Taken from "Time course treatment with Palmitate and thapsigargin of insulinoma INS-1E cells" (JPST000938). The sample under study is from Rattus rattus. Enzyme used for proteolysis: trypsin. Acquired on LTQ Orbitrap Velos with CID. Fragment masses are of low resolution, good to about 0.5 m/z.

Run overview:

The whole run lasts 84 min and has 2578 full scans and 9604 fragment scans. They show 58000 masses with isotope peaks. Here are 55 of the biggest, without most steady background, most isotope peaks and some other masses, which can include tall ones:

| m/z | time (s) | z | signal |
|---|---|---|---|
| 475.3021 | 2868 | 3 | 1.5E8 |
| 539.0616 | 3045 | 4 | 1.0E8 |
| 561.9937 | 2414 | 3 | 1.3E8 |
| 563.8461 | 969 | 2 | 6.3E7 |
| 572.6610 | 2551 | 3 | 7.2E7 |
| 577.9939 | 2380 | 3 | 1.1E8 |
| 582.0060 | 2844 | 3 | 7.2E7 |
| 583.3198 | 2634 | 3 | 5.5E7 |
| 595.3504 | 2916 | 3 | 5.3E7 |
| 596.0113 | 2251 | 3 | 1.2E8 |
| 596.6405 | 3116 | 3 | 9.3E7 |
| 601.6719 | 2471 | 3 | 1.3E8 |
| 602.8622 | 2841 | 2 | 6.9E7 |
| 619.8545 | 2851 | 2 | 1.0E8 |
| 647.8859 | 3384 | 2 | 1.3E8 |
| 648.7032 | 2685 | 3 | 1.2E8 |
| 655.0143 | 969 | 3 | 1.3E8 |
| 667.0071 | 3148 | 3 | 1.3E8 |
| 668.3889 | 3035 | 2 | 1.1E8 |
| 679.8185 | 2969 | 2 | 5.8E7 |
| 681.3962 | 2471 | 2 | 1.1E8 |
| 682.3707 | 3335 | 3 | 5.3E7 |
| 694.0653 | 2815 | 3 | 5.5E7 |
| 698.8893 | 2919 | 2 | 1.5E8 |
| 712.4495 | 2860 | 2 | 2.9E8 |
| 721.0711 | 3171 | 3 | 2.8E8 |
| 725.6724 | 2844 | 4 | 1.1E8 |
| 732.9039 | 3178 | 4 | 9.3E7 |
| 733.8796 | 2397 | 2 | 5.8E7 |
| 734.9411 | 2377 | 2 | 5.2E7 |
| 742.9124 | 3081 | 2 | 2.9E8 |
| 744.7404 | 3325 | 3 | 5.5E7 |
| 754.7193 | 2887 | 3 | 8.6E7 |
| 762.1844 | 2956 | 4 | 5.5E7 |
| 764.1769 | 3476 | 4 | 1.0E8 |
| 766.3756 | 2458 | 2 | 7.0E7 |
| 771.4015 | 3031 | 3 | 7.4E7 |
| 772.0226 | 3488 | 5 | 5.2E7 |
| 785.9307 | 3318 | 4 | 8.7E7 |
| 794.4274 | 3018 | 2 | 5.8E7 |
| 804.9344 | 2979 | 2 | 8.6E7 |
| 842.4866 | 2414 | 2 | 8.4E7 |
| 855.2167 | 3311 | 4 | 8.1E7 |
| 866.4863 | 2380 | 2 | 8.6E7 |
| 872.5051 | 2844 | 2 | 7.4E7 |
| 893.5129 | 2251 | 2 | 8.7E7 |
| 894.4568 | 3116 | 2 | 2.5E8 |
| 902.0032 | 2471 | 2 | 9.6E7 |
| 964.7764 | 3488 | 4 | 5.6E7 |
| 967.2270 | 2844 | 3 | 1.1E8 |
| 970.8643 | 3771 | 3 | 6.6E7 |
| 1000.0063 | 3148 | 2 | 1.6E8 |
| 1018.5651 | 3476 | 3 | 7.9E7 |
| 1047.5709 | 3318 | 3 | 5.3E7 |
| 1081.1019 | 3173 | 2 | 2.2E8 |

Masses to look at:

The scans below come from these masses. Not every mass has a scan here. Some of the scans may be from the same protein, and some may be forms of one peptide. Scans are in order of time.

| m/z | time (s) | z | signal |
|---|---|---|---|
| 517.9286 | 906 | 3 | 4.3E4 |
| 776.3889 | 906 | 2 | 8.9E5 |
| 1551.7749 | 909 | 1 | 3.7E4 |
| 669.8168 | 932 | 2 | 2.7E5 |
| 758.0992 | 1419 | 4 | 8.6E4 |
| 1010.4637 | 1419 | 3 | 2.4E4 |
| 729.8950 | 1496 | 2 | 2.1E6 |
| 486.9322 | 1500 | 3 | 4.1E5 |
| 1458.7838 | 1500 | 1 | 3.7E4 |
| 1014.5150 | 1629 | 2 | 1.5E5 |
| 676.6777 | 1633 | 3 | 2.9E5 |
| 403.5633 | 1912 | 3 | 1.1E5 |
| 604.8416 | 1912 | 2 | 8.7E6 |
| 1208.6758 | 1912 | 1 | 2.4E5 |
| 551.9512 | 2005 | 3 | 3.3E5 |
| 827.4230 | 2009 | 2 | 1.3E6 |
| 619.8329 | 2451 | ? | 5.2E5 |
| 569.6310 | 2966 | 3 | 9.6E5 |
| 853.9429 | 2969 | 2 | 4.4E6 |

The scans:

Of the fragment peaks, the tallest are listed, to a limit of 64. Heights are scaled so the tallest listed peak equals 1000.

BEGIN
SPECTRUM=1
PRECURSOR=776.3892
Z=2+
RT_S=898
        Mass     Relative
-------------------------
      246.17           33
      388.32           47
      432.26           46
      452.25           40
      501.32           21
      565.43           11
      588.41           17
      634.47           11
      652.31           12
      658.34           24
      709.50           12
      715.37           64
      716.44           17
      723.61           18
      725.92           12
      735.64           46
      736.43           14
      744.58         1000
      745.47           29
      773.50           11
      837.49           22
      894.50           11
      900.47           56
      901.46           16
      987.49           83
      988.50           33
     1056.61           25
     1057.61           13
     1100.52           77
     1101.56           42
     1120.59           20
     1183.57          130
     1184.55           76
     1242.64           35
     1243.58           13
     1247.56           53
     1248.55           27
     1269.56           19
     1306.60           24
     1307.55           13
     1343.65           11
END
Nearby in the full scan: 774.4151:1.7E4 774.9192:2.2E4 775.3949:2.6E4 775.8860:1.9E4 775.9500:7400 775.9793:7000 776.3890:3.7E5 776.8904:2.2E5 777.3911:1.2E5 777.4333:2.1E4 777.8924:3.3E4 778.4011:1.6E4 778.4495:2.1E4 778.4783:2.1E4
Leading candidate: [+304.2054]-M[+15.9949]LSGQGPEGEAR (prob. 99%)
Source protein: Chromatin assembly factor 1 subunit B (Chaf1b, F7F971, Rattus norvegicus)
Fragment ions: y2 (246.17), y4 (432.26), y6 (658.34), y7 (715.37), y9 (900.47), y10 (987.49), y11 (1100.52), b1 (452.25), b5 (837.49), b6 (894.50), b8 (1120.59), b10 (1306.60), y7 isotope (716.44), y9 isotope (901.46), y10 isotope (988.50), y11 isotope (1101.56), b10 isotope (1307.55)

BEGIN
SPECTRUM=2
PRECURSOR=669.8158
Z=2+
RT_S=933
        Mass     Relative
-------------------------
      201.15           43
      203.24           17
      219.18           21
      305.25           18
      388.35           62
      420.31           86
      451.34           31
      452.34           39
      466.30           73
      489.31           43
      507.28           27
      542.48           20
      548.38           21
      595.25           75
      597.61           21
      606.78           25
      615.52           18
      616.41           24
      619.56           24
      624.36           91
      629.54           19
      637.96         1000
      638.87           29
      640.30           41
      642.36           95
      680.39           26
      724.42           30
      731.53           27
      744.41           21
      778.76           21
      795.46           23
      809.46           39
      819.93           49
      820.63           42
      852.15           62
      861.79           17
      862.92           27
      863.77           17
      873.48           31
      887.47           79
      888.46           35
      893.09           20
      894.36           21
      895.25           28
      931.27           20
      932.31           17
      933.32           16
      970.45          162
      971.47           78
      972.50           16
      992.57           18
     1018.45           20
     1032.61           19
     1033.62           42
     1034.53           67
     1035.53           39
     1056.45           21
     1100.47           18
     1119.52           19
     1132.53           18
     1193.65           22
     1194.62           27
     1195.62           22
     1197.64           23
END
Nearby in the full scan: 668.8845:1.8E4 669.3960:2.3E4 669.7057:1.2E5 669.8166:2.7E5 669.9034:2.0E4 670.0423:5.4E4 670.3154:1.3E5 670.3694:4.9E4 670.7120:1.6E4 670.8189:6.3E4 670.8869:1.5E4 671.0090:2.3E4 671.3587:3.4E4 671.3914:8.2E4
Leading candidate: [+304.2054]-M[+15.9949]YEEYQR (prob. 90%)
Source protein: Neurobeachin (Nbea, A0A8I6AP41, Rattus norvegicus)
Fragment ions: y3 (466.30), y5 (724.42), y6 (887.47), b1 (452.34), b3 (744.41), b4 (873.48), b5-H2O (1018.45), y6 isotope (888.46)

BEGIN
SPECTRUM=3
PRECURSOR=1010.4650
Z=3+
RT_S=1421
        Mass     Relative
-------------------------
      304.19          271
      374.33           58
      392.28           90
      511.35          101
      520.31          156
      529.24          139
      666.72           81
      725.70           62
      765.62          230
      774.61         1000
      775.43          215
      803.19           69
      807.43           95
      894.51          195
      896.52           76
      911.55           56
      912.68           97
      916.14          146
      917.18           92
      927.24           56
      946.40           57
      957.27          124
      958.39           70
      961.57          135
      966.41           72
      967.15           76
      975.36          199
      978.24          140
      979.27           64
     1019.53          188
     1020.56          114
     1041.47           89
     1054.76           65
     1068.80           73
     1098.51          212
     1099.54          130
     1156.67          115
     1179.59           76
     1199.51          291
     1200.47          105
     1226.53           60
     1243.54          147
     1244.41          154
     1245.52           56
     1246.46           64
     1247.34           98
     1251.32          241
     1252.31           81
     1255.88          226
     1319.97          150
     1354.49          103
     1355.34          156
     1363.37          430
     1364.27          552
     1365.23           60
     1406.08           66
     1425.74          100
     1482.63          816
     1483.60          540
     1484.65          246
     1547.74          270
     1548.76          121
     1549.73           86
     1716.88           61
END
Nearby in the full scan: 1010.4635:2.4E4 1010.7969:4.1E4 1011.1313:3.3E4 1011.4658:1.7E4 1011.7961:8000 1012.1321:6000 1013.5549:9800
Leading candidate: [+304.2054]-SHPNRTYGNTDGPETGFSATDTDER (prob. 99%)
Source protein: Cyclin-dependent kinase 12 (Cdk12, Q3MJK5, Rattus norvegicus)
Fragment ions: y2 (304.19), y4 (520.31), y7 (807.43), y8 (894.51), y9 (1041.47), y10 (1098.51), y11 (1199.51), y13 (1425.74), y14 (1482.63), y23^2+ (1251.32), y24^2+ (1319.97), b1 (392.28), b2 (529.24), b5 (896.52), b11 (1547.74), b11^2+ (774.61), b12^2+ (803.19), b14^2+ (916.14), b15^2+ (966.41), b17^2+ (1068.80), b21^2+ (1255.88), b23^2+ (1363.37), b2-H2O (511.35), b19^3+ or b11-H2O^2+ (765.62), y10 isotope (1099.54), y11 isotope (1200.47), y14 isotope (1483.60), b11 isotope (1548.76)

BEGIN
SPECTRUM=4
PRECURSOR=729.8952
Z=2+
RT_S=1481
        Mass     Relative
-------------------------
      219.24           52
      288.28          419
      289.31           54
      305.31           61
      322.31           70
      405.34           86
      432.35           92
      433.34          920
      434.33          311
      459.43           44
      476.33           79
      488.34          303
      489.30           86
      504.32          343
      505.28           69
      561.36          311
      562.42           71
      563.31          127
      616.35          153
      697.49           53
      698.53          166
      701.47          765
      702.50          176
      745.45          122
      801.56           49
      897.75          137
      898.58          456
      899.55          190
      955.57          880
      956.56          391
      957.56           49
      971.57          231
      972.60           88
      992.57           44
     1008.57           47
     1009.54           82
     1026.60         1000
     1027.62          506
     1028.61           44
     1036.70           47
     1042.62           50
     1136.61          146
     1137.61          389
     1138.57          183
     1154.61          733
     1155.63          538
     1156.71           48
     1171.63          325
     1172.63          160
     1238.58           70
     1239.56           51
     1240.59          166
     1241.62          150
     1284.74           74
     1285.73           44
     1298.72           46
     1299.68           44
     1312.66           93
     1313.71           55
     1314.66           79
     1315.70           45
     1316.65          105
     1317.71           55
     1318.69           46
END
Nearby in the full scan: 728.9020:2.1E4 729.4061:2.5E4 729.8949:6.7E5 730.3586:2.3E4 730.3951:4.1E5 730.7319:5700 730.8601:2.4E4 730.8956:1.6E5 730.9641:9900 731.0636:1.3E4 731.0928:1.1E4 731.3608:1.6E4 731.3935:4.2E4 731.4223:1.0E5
Leading candidate: [+304.2054]-QAGPSPEAELR (prob. 99%)
Source protein: Ribosome biogenesis regulatory protein homolog (Rrs1, A1A5P2, Rattus norvegicus)
Fragment ions: y2 (288.28), y4 (488.34), y7 (801.56), y8 (898.58), y9 (955.57), y10 (1026.60), b1 (433.34), b2 (504.32), b3 (561.36), b5 (745.45), b7 (971.57), b8 (1042.62), b9 (1171.63), b10 (1284.74), y6-NH3 (697.49), y10-H2O (1008.57), y10-NH3 (1009.54), b9-NH3 (1154.61), a1 (405.34), a2 (476.33), b1 isotope (434.33), y4 isotope (489.30), b2 isotope (505.28), b3 isotope (562.42), y8 isotope (899.55), y9 isotope (956.56), b7 isotope (972.60), y10 isotope (1027.62), b9-NH3 isotope (1155.63), b9 isotope (1172.63), b10 isotope (1285.73)

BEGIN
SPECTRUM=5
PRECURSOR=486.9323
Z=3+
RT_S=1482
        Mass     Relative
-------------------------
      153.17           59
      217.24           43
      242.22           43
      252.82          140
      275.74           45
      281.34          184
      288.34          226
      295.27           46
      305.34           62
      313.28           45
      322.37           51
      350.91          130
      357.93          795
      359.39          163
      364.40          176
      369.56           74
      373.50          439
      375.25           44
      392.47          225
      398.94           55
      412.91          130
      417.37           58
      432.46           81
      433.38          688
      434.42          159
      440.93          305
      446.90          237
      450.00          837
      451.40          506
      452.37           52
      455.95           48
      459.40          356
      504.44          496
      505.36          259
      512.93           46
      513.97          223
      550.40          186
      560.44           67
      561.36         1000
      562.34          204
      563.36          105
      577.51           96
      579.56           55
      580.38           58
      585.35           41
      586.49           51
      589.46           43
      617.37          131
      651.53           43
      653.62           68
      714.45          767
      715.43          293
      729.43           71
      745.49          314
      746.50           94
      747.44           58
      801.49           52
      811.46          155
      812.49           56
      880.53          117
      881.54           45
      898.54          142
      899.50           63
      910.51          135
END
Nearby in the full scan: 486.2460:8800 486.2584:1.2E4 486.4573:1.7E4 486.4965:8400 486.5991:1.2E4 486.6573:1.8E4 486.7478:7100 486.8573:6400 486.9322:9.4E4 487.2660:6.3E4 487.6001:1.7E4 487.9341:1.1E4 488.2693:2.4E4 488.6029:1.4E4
Same neutral mass as scan 4, at another charge and at about the same time. Shared peaks include scan 4's b1, b2, b3, b5, y2, y7 and y8.
Leading candidate: [+304.2054]-QAGPSPEAELR (prob. 99%)
Source protein: Ribosome biogenesis regulatory protein homolog (Rrs1, A1A5P2, Rattus norvegicus)
Fragment ions: y2 (288.34), y3 (417.37), y5 (617.37), y6 (714.45), y6^2+ (357.93), y7 (801.49), y8 (898.54), y8^2+ (450.00), y10^2+ (513.97), b1 (433.38), b2 (504.44), b2^2+ (252.82), b3 (561.36), b3^2+ (281.34), b5 (745.49), b5^2+ (373.50), b9^2+ (586.49), y7-H2O^2+ (392.47), y8-H2O (880.53), y8-H2O^2+ (440.93), b5-H2O^2+ (364.40), b6-H2O^2+ (412.91), b8-H2O^2+ (512.93), b9-H2O^2+ (577.51), b1 isotope (434.42), b3 isotope (562.34), y6 isotope (715.43), b5 isotope (746.50), y8 isotope (899.50)

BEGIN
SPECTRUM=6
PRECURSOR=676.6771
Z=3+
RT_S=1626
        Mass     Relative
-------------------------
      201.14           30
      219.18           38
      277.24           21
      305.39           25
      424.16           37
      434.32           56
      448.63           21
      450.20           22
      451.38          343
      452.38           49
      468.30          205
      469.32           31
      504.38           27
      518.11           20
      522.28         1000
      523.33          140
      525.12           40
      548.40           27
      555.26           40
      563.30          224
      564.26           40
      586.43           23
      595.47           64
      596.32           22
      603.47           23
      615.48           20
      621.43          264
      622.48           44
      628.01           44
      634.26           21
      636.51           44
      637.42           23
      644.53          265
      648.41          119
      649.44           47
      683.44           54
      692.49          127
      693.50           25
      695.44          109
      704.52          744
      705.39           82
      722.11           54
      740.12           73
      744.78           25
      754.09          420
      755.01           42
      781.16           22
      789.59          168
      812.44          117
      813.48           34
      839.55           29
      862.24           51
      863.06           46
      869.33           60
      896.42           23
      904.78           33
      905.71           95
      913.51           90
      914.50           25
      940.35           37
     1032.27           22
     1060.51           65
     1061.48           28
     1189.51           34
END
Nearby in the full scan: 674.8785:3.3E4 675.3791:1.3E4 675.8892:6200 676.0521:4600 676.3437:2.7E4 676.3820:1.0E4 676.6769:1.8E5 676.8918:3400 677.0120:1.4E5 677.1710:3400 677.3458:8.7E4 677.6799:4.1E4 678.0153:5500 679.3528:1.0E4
Leading candidate: [+304.2054]-YSQETM[+15.9949]EM[+15.9949]AVAK[+304.2054] (prob. 99%)
Source protein: von Willebrand factor A domain-containing protein 5A (Vwa5al1, D4A1U8, Rattus norvegicus)
Fragment ions: y1 (451.38), y2 (522.28), y3 (621.43), y4 (692.49), y5 (839.55), b1 (468.30), b2 (555.26), b3 (683.44), b4 (812.44), b5 (913.51), b6 (1060.51), b7 (1189.51), b7^2+ (595.47), b9^2+ (704.52), b10^2+ (754.09), b11^2+ (789.59), y1-NH3 (434.32), y2-H2O (504.38), y3-H2O (603.47), b5-NH3 (896.42), b9-H2O^2+ (695.44), y1 isotope (452.38), b1 isotope (469.32), y2 isotope (523.33), y3 isotope (622.48), y4 isotope (693.50), b4 isotope (813.48), b5 isotope (914.50), b6 isotope (1061.48)

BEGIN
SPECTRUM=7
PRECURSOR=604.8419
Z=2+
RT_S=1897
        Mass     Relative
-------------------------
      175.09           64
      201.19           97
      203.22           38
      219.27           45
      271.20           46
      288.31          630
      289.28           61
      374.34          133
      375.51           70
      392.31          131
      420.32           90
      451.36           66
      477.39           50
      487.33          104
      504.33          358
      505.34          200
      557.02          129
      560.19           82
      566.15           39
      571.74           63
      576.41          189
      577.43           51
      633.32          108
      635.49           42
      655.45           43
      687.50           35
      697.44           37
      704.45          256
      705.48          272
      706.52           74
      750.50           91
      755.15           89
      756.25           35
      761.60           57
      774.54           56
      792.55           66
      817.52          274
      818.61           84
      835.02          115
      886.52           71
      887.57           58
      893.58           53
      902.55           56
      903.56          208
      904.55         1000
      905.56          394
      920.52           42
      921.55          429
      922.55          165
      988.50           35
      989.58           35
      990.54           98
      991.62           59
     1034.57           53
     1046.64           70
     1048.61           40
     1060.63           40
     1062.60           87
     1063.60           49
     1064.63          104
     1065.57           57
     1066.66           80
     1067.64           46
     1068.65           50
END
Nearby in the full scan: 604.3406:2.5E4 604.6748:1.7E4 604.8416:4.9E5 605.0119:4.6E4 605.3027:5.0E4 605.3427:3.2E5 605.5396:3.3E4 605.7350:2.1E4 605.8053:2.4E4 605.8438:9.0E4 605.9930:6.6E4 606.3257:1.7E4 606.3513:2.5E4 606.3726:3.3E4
Leading candidate: [+304.2054]-SLAESELR (prob. 99%)
Source protein: AMP deaminase 2 (Ampd2, Q02356, Rattus norvegicus)
Fragment ions: y1 (175.09), y2 (288.31), y4 (504.33), y5 (633.32), y6 (704.45), y7 (817.52), b1 (392.31), b2 (505.34), b3 (576.41), b4 (705.48), b5 (792.55), b6 (921.55), b7 (1034.57), y2-NH3 (271.20), b4-H2O (687.50), b5-H2O (774.54), b6-H2O (903.56), a2 (477.39), a6 (893.58), b2-H2O or y4-NH3 (487.33), b3 isotope (577.43), b4 isotope (706.52), y7 isotope (818.61), b6 isotope (922.55)

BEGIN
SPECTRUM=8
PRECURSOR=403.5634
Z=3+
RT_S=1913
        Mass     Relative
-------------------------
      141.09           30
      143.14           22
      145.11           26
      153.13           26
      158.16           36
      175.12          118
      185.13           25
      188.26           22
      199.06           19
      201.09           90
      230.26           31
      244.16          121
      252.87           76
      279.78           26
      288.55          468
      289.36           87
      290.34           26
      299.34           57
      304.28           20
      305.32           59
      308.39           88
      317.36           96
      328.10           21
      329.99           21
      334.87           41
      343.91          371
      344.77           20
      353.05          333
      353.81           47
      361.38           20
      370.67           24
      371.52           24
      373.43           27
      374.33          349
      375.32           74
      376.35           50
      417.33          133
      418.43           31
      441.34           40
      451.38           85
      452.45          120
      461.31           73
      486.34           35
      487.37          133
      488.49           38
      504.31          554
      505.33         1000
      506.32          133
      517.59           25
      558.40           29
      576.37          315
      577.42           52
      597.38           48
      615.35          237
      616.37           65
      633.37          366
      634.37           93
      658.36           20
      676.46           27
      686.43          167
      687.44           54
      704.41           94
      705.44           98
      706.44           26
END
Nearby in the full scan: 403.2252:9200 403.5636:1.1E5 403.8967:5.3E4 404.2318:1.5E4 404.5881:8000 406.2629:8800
The same neutral mass as scan 7, in a different charge state and at about the same time. The peaks in common include scan 7's b2, b3, b4, y1, y4, y5 and y6.
Leading candidate: [+304.2054]-SLAESELR (prob. 99%)
Source protein: AMP deaminase 2 (Ampd2, Q02356, Rattus norvegicus)
Fragment ions: y1 (175.12), y3 (417.33), y4 (504.31), y4^2+ (252.87), y5 (633.37), y5^2+ (317.36), y6 (704.41), b2 (505.33), b3 (576.37), b4 (705.44), b6^2+ (461.31), y1-NH3 (158.16), y5-H2O (615.35), y5-H2O^2+ (308.39), y6-H2O (686.43), b2-H2O (487.37), b3-H2O (558.40), b6-H2O^2+ (452.45), y6^2+ or b4^2+ (353.05), y3 isotope (418.43), b2-H2O isotope (488.49), b2 isotope (506.32), b3 isotope (577.42), y5 isotope (634.37), b4 isotope (706.44)

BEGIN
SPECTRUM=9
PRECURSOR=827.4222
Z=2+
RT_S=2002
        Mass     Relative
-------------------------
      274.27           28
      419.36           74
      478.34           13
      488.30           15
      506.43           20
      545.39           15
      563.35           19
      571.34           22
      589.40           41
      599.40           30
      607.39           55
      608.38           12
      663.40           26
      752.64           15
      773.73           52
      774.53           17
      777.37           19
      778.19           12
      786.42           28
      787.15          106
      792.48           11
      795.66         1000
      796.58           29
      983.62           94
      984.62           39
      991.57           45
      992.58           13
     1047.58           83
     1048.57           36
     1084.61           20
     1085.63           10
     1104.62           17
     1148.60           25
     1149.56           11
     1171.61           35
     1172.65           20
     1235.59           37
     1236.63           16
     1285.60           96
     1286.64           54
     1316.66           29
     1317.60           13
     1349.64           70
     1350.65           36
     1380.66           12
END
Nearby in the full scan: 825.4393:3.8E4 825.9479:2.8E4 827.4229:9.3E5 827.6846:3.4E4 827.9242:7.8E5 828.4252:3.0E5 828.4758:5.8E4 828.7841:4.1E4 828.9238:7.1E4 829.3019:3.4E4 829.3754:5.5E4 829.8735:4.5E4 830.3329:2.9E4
Leading candidate: [+304.2054]-NSTPSAELM[+15.9949]EVR (prob. 99%)
Source protein: Neurobeachin (Nbea, A0A8I6AP41, Rattus norvegicus)
Fragment ions: y2 (274.27), y5 (663.40), y9 (1047.58), y10 (1148.60), y11 (1235.59), b1 (419.36), b2 (506.43), b3 (607.39), b7 (991.57), b8 (1104.62), b2-H2O (488.30), b3-H2O (589.40), a2 (478.34), b3 isotope (608.38), b7 isotope (992.58), y9 isotope (1048.57), y10 isotope (1149.56), y11 isotope (1236.63)

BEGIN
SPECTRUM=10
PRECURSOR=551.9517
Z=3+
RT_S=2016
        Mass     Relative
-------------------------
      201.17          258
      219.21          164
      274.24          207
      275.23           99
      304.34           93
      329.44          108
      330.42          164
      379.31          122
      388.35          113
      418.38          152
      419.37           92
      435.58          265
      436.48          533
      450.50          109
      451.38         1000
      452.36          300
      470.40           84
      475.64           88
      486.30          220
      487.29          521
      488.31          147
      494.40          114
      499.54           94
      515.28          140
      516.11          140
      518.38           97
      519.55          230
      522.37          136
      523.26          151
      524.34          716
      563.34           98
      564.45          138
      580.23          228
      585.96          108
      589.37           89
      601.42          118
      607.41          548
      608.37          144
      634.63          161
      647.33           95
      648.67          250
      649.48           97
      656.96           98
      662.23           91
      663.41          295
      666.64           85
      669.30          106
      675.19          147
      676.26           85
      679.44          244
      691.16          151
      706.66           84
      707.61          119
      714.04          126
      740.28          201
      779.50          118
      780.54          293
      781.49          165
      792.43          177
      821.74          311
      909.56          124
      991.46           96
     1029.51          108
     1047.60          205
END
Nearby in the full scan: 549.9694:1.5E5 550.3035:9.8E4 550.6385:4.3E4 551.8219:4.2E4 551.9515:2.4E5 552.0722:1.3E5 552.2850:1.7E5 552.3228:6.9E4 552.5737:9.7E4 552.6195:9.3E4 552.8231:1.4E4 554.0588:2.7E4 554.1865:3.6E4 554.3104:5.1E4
The same neutral mass as scan 9, in a different charge state and at about the same time. Shared peaks include scan 9's b3, b7, y2, y5 and y9.
Leading candidate: [+304.2054]-NSTPSAELM[+15.9949]EVR (prob. 99%)
Source protein: Neurobeachin (Nbea, A0A8I6AP41, Rattus norvegicus)
Fragment ions: y2 (274.24), y5 (663.41), y6 (792.43), y9 (1047.60), y9^2+ (524.34), b3 (607.41), b7 (991.46), b10^2+ (691.16), b3-H2O (589.37), b7-H2O^2+ (487.29), b3 isotope (608.37)

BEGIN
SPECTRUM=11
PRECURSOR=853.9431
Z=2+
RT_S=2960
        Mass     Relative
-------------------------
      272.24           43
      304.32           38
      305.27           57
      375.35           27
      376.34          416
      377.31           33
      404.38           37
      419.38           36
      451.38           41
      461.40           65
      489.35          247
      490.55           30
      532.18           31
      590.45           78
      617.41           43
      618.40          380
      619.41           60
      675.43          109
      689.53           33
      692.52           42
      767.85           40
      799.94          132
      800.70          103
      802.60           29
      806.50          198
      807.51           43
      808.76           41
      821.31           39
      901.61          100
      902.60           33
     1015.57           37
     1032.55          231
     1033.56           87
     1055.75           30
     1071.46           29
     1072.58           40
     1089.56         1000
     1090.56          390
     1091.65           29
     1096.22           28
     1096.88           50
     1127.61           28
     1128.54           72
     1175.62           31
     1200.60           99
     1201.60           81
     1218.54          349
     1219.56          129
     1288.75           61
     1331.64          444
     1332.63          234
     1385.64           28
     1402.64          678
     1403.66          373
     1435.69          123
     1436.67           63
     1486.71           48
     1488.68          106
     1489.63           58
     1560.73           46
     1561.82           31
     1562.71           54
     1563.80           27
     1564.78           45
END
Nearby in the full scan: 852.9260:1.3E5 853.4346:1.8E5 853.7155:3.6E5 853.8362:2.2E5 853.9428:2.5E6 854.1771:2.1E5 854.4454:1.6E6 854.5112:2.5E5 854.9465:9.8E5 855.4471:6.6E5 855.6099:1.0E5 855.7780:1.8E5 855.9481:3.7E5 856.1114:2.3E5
Leading candidate: [+304.2054]-ALEGPENC[+57.0215]LFPR (prob. 99%)
Source protein: Neurobeachin (Nbea, A0A8I6AP41, Rattus norvegicus)
Fragment ions: y2 (272.24), y3 (419.38), y5 (692.52), y6 (806.50), y8 (1032.55), y9 (1089.56), y10 (1218.54), y11 (1331.64), b1 (376.34), b2 (489.35), b3 (618.40), b4 (675.43), b6 (901.61), b7 (1015.57), b8 (1175.62), b9 (1288.75), b10 (1435.69), y9-H2O (1071.46), y9-NH3 (1072.58), y10-H2O (1200.60), a2 (461.40), a3 (590.45), b1 isotope (377.31), b2 isotope (490.55), b3 isotope (619.41), y6 isotope (807.51), b6 isotope (902.60), y8 isotope (1033.56), y9 isotope (1090.56), y10 isotope (1219.56), y11 isotope (1332.63), b10 isotope (1436.67)

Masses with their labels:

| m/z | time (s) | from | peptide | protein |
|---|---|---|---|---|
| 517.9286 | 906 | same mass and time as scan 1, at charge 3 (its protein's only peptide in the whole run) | [+304.2054]-M[+15.9949]LSGQGPEGEAR | Chaf1b (rests on one peptide) |
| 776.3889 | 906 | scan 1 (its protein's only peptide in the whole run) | [+304.2054]-M[+15.9949]LSGQGPEGEAR | Chaf1b (rests on one peptide) |
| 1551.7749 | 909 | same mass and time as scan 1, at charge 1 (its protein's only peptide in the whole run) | [+304.2054]-M[+15.9949]LSGQGPEGEAR | Chaf1b (rests on one peptide) |
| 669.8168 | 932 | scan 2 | [+304.2054]-M[+15.9949]YEEYQR | Nbea |
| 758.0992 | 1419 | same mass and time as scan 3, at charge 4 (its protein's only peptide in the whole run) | [+304.2054]-SHPNRTYGNTDGPETGFSATDTDER | Cdk12 (rests on one peptide) |
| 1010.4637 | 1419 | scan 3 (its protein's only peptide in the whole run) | [+304.2054]-SHPNRTYGNTDGPETGFSATDTDER | Cdk12 (rests on one peptide) |
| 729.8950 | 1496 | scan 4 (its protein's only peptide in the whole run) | [+304.2054]-QAGPSPEAELR | Rrs1 (rests on one peptide) |
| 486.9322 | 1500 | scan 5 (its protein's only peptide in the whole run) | [+304.2054]-QAGPSPEAELR | Rrs1 (rests on one peptide) |
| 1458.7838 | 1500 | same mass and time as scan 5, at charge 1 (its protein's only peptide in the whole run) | [+304.2054]-QAGPSPEAELR | Rrs1 (rests on one peptide) |
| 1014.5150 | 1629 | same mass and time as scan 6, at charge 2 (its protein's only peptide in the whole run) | [+304.2054]-YSQETM[+15.9949]EM[+15.9949]AVAK[+304.2054] | Vwa5al1 (rests on one peptide) |
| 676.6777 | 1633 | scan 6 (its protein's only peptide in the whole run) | [+304.2054]-YSQETM[+15.9949]EM[+15.9949]AVAK[+304.2054] | Vwa5al1 (rests on one peptide) |
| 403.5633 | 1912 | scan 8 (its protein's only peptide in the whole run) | [+304.2054]-SLAESELR | Ampd2 (rests on one peptide) |
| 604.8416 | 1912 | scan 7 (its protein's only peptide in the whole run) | [+304.2054]-SLAESELR | Ampd2 (rests on one peptide) |
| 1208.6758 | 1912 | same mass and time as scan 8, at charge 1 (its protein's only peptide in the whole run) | [+304.2054]-SLAESELR | Ampd2 (rests on one peptide) |
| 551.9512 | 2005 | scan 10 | [+304.2054]-NSTPSAELM[+15.9949]EVR | Nbea |
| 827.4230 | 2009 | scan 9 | [+304.2054]-NSTPSAELM[+15.9949]EVR | Nbea |
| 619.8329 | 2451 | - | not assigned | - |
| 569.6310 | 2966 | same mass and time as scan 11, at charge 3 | [+304.2054]-ALEGPENC[+57.0215]LFPR | Nbea |
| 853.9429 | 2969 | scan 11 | [+304.2054]-ALEGPENC[+57.0215]LFPR | Nbea |

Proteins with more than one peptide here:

- Scans 2, 9, 10 and 11: 3 peptides of Neurobeachin (Nbea, A0A8I6AP41, Rattus norvegicus). These scans cover residues 846-857, 953-959 and 2826-2837 of its 2956 residues.